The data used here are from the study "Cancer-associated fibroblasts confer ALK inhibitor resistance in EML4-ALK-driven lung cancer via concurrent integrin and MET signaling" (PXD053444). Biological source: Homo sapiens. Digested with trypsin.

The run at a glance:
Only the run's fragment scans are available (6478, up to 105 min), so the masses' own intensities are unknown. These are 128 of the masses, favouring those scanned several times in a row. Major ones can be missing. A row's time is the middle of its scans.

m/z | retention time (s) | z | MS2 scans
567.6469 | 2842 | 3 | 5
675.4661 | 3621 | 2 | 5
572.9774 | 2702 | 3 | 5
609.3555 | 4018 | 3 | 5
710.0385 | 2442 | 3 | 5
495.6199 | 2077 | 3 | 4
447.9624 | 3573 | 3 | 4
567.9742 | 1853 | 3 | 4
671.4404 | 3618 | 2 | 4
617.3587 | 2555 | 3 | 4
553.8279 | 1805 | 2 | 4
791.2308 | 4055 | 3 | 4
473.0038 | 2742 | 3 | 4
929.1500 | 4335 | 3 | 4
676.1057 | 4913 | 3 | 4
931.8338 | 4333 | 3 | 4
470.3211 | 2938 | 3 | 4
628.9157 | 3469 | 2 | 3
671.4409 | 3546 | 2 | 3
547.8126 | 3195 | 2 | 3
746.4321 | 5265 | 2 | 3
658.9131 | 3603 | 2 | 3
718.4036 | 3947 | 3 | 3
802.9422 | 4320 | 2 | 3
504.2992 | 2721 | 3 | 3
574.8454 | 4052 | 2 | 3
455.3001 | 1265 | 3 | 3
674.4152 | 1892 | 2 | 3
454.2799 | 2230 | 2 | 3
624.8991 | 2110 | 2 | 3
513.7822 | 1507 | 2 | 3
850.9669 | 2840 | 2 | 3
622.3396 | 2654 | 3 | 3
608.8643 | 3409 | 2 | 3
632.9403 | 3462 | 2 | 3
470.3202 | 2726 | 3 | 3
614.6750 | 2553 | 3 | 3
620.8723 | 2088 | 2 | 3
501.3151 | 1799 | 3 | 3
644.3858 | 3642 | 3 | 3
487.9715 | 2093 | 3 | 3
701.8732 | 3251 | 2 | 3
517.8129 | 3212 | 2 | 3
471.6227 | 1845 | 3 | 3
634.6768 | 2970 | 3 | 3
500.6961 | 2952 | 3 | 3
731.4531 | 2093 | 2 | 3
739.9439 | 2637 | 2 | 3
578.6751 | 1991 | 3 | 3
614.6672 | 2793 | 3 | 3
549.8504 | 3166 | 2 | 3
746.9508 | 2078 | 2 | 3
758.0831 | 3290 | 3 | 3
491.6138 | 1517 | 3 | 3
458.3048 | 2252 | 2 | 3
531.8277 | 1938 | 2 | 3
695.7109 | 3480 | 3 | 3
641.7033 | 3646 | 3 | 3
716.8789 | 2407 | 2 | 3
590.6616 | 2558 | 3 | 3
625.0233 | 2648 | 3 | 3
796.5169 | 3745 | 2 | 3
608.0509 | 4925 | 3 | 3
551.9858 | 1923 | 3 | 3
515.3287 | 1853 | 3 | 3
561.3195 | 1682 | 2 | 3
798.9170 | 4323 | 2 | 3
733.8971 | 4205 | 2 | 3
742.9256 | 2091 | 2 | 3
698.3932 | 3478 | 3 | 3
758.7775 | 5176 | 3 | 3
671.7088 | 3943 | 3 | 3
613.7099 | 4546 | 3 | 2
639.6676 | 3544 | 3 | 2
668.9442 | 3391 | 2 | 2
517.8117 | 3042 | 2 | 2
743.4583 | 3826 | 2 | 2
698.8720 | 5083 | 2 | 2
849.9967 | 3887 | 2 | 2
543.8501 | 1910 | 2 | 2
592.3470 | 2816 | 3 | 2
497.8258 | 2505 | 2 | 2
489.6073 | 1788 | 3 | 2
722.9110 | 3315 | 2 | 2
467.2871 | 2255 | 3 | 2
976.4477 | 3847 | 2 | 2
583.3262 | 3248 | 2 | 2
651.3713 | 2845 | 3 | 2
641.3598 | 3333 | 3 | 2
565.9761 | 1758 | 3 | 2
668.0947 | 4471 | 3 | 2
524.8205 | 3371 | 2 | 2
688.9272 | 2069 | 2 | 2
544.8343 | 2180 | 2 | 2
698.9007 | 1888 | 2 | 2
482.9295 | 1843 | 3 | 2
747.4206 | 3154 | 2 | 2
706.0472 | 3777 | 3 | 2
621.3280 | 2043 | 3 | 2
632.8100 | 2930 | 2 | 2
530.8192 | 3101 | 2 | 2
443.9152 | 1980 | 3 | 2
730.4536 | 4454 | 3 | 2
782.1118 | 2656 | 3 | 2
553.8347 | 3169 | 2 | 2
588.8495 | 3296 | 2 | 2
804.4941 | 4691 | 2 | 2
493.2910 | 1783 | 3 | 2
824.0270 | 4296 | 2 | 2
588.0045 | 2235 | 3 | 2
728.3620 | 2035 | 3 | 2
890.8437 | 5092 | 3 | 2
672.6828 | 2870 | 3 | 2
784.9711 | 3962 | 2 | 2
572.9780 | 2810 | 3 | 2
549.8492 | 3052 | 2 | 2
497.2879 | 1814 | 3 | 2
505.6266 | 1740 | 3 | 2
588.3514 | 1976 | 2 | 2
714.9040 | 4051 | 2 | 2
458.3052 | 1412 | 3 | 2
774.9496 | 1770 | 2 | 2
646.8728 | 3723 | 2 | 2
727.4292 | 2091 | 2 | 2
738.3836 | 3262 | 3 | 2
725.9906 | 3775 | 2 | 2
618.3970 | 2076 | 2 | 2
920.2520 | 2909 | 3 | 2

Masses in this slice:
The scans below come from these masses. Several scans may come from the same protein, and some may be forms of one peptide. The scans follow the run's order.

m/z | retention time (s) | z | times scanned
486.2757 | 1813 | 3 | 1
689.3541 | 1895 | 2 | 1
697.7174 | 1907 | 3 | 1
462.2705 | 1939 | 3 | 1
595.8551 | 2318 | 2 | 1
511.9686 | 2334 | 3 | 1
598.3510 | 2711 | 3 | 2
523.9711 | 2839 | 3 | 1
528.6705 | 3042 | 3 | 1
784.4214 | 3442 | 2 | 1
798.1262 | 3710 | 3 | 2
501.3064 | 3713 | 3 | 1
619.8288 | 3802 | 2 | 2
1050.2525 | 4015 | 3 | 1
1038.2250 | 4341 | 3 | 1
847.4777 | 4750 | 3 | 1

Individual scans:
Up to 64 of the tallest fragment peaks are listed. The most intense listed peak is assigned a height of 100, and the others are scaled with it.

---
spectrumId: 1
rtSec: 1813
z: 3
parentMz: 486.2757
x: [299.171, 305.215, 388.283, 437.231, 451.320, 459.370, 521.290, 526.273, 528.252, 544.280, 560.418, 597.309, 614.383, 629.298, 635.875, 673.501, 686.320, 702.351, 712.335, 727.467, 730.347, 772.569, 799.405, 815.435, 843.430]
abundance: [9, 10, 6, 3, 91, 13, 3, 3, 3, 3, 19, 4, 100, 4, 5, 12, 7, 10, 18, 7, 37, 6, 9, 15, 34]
Annotated peaks:
451.32  y(1) +K[TMTpro]
614.38  y(2) +Y
727.47  y(3) +I
635.88  y(8)²⁺
528.25  b(5)
629.30  b(6) +T
730.35  b(7) +T
843.43  b(8) +I
712.34  b(7)-H2O
702.35  a(7)
815.44  a(8)
305.22  cleaved tag
Candidate sequences:
1. DAGQRTTIYK[TMTpro] (near certain, 99%)

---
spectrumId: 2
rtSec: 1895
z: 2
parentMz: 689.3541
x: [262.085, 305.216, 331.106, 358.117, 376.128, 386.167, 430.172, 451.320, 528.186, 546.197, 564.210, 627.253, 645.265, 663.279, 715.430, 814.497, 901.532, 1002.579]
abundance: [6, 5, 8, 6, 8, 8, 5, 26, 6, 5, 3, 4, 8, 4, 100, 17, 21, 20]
Annotated peaks:
451.32  y(1) +K[TMTpro]
715.43  y(3) +YT
814.50  y(4) +V
901.53  y(5) +S
1002.58  y(6) +T
376.13  b(3) +NTC[Carbamidomethyl]
564.21  b(5) +TS
663.28  b(6) +V
358.12  b(3)-H2O
546.20  b(5)-H2O
645.27  b(6)-H2O
262.09  int(TC[Carbamidomethyl])
305.22  cleaved tag
Candidate sequences:
1. NTC[Carbamidomethyl]TSVYTK[TMTpro] (near certain, 99%)

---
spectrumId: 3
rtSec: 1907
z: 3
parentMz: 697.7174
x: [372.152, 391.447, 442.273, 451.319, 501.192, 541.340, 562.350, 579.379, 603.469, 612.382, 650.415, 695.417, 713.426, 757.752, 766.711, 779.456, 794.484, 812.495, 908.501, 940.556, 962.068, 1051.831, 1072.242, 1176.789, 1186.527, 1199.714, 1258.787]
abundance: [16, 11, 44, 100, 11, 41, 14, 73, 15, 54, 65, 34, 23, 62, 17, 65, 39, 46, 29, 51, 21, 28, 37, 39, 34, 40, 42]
Annotated peaks:
451.32  y(1) +K[TMTpro]
579.38  y(2) +Q
650.42  y(3) +A
779.46  y(4) +E
908.50  y(5) +E
442.27  b(1) +[TMTpro]-H
541.34  b(2) +V
612.38  b(3) +A
713.43  b(4) +T
812.50  b(5) +V
940.56  b(6) +Q
562.35  y(2)-NH3
695.42  b(4)-H2O
794.48  b(5)-H2O
372.15  int(QNE)
501.19  int(QNEE)
Candidate sequences:
1. [TMTpro]-HVATVQNEEEAQK[TMTpro] (near certain, 99%)

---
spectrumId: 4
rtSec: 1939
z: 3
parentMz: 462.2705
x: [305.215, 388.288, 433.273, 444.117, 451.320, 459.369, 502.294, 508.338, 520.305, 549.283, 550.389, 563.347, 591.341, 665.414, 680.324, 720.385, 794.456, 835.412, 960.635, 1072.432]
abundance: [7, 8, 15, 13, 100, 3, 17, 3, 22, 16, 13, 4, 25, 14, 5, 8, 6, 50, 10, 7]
Annotated peaks:
451.32  y(1) +K[TMTpro]
550.39  y(2) +V
665.41  y(3) +D
794.46  y(4) +E
433.27  b(1) +[TMTpro]-Q
520.31  b(2) +S
591.34  b(3) +A
720.39  b(4) +E
835.41  b(5) +D
502.29  b(2)-H2O
563.35  a(3)
305.22  cleaved tag
Candidate sequences:
1. [TMTpro]-QSAEDVK[TMTpro] (near certain, 99%)

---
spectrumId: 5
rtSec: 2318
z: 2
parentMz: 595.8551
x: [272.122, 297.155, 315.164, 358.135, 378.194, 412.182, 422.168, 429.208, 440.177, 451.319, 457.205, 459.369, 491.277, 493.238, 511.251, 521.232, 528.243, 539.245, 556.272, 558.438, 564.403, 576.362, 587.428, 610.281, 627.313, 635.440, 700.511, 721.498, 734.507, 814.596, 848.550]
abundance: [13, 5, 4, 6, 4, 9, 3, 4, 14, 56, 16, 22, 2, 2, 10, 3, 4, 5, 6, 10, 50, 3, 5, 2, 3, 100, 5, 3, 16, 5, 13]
Annotated peaks:
451.32  y(1) +K[TMTpro]
564.40  y(2) +L
635.44  y(3) +A
734.51  y(4) +V
848.55  y(5) +N
272.12  b(3) +VDG
457.21  b(5) +AN
556.27  b(6) +V
627.31  b(7) +A
440.18  b(5)-NH3
539.25  b(6)-NH3
610.28  b(7)-NH3
429.21  a(5)
358.14  int(DGAN)
Candidate sequences:
1. VDGANVALK[TMTpro] (near certain, 99%)

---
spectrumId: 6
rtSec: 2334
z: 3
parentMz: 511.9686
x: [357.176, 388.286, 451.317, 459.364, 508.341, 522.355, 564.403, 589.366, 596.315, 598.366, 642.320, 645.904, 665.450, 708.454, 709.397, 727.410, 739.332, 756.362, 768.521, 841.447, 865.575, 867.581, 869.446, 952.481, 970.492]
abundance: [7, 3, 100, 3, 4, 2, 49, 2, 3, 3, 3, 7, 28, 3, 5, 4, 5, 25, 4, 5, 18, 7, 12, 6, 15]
Annotated peaks:
451.32  y(1) +K[TMTpro]
564.40  y(2) +I
665.45  y(3) +T
589.37  y(7)²⁺
645.90  y(8)²⁺ +L
357.18  b(3) +NEL
642.32  b(5) +ER
756.36  b(6) +N
869.45  b(7) +I
970.49  b(8) +T
739.33  b(6)-NH3
952.48  b(8)-H2O
841.45  a(7)
Candidate sequences:
1. NELERNITIK[TMTpro] (near certain, 99%)

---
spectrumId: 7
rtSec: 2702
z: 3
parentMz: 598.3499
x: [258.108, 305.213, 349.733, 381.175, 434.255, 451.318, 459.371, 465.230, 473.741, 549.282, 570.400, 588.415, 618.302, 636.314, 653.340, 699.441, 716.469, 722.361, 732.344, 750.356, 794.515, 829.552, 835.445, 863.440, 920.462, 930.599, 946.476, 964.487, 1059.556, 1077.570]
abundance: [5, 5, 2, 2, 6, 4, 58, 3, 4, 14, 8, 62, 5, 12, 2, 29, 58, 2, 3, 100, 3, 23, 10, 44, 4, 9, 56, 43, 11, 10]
Annotated peaks: -
Candidate sequences: unidentified

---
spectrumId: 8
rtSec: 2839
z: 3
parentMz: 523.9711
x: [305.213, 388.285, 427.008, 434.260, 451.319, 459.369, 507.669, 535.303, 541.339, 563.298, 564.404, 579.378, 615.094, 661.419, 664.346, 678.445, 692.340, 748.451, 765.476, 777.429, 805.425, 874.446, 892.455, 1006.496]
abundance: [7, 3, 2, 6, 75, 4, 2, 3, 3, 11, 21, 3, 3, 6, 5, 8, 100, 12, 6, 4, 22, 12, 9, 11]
Annotated peaks:
451.32  y(1) +K[TMTpro]
564.40  y(2) +L
678.45  y(3) +N
765.48  y(4) +S
434.26  b(1) +[TMTpro]-E
563.30  b(2) +E
692.34  b(3) +E
805.43  b(4) +I
892.46  b(5) +S
1006.50  b(6) +N
661.42  y(3)-NH3
748.45  y(4)-NH3
874.45  b(5)-H2O
535.30  a(2)
664.35  a(3)
777.43  a(4)
305.21  cleaved tag
Candidate sequences:
1. [TMTpro]-EEEISNLK[TMTpro] (near certain, 99%)

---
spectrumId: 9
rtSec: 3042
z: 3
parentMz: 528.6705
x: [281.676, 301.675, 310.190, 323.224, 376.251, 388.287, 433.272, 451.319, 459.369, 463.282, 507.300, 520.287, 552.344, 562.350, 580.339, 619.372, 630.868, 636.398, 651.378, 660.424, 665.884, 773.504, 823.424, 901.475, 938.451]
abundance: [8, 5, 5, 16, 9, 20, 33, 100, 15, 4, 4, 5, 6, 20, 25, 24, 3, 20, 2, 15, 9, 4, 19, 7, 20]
Annotated peaks: -
Candidate sequences: none found

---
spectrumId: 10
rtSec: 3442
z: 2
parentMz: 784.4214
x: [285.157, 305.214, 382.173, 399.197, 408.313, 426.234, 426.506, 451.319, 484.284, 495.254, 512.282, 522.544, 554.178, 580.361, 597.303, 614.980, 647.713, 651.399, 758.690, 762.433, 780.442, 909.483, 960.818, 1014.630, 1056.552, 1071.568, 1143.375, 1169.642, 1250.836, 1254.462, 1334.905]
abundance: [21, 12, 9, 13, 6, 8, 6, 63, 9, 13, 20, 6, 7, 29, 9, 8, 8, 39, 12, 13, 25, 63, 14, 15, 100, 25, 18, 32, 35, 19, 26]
Annotated peaks:
451.32  y(1) +K[TMTpro]
580.36  y(2) +E
651.40  y(3) +A
780.44  y(4) +E
909.48  y(5) +E
1056.55  y(6) +F
1169.64  y(7) +L
285.16  b(3) +NIG
399.20  b(4) +N
512.28  b(5) +L
762.43  y(4)-H2O
382.17  b(4)-NH3
495.25  b(5)-NH3
484.28  a(5)
305.21  cleaved tag
Candidate sequences:
1. NIGNLFEEAEK[TMTpro] (near certain, 99%)

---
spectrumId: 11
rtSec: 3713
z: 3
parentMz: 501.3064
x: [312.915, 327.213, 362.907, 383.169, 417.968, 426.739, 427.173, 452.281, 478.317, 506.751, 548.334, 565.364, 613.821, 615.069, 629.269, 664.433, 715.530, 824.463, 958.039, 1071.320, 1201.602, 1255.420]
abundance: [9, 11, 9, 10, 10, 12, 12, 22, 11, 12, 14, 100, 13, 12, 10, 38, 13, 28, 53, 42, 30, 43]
Annotated peaks:
452.28  b(1) +[TMTpro]-F
565.36  b(2) +I
664.43  b(3) +V
824.46  b(4) +C[Carbamidomethyl]
548.33  y(2)-NH3
Candidate sequences:
1. [TMTpro]-FIVC[Carbamidomethyl]LNK[TMTpro] (very likely, 90%)

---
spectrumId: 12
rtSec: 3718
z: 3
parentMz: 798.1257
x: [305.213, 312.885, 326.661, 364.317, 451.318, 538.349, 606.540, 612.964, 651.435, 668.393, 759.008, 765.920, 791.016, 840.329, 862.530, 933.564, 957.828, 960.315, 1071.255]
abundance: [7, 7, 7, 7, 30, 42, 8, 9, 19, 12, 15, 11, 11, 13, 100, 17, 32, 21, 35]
Annotated peaks:
451.32  y(1) +K[TMTpro]
538.35  y(2) +S
651.44  y(3) +L
862.53  y(5) +PN
933.56  y(6) +A
765.92  b(12)²⁺
305.21  cleaved tag
Candidate sequences:
1. [TMTpro]-RFLGSGGFIGYAPNLSK[TMTpro] (very likely, 90%)

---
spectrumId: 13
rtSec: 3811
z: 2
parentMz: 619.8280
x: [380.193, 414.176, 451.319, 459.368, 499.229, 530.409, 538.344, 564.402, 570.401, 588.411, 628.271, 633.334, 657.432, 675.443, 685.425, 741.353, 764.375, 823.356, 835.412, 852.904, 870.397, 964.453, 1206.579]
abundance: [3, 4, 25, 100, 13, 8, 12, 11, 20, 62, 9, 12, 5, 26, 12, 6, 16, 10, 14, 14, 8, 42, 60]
Annotated peaks: -
Candidate sequences: unknown

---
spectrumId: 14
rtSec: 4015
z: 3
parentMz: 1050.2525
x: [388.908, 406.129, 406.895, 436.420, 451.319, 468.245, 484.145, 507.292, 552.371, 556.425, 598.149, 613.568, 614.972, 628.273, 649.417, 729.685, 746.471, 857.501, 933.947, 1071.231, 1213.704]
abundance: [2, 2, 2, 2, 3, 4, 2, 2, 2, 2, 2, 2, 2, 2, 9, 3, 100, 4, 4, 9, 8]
Annotated peaks:
451.32  y(1) +K[TMTpro]
552.37  y(2) +T
649.42  y(3) +P
746.47  y(4) +P
1213.70  y(8)
857.50  y(5)-NH3
468.25  int(PELQ)
Candidate sequences:
1. [TMTpro]-K[TMTpro]FTTMMVTLNC[Carbamidomethyl]PELQPPTK[TMTpro] (very likely, 90%)

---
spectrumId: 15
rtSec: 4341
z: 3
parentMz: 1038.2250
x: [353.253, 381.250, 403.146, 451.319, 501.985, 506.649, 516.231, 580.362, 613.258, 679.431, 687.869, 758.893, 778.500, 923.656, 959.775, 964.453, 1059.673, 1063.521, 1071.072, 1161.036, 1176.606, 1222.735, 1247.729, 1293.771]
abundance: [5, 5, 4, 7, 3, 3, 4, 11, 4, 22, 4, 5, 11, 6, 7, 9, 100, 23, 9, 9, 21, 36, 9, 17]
Annotated peaks:
451.32  y(1) +K[TMTpro]
580.36  y(2) +E
679.43  y(3) +V
778.50  y(4) +V
1059.67  y(7) +PAL
1222.74  y(8) +Y
1293.77  y(9) +A
964.45  b(6)
1063.52  b(7) +V
1176.61  b(8) +I
381.25  int(PALV)
403.15  int(DSAE)
Candidate sequences:
1. [TMTpro]-EEENASVIDSAELQAYPALVVEK[TMTpro] (very likely, 90%)

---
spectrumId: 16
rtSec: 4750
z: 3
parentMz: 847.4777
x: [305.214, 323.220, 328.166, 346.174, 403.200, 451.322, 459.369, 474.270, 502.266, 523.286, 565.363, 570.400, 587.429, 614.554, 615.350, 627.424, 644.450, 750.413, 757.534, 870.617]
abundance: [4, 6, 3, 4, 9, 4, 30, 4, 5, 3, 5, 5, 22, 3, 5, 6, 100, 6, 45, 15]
Annotated peaks: -
Candidate sequences: not identified

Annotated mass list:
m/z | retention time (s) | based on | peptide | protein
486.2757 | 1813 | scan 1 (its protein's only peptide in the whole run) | DAGQRTTIYK[TMTpro] | PA2G4 (rests on one peptide)
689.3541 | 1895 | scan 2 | NTC[Carbamidomethyl]TSVYTK[TMTpro] | PRKDC
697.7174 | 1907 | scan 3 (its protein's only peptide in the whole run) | [TMTpro]-HVATVQNEEEAQK[TMTpro] | C1orf21 (rests on one peptide)
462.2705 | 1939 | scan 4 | [TMTpro]-QSAEDVK[TMTpro] | LAMB1
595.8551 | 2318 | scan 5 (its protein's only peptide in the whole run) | VDGANVALK[TMTpro] | SEC31A (rests on one peptide)
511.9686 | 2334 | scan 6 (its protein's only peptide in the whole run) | NELERNITIK[TMTpro] | EIF2S3B (or a close relative) (rests on one peptide)
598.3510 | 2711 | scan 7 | not assigned | -
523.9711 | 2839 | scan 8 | [TMTpro]-EEEISNLK[TMTpro] | ROCK1
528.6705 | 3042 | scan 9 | not assigned | -
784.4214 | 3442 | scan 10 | NIGNLFEEAEK[TMTpro] | LAMB1
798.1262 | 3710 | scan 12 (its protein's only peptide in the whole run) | [TMTpro]-RFLGSGGFIGYAPNLSK[TMTpro] | PLOD1 (rests on one peptide)
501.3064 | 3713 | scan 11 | [TMTpro]-FIVC[Carbamidomethyl]LNK[TMTpro] | PRKDC
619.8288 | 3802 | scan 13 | not assigned | -
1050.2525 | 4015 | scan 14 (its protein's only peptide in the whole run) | [TMTpro]-K[TMTpro]FTTMMVTLNC[Carbamidomethyl]PELQPPTK[TMTpro] | GREM1 (rests on one peptide)
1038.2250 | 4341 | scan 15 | [TMTpro]-EEENASVIDSAELQAYPALVVEK[TMTpro] | PRKDC
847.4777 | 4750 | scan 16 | not assigned | -

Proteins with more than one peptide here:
- Scans 2, 11 and 15: 3 peptides of DNA-dependent protein kinase catalytic subunit (PRKDC, P78527). These scans cover residues 109-117, 2360-2366 and 3427-3449 of its 4128 residues.
- Scans 4 and 10: 2 peptides of Laminin subunit beta-1 (LAMB1, P07942). These scans cover residues 1245-1255 and 1681-1687 of its 1786 residues.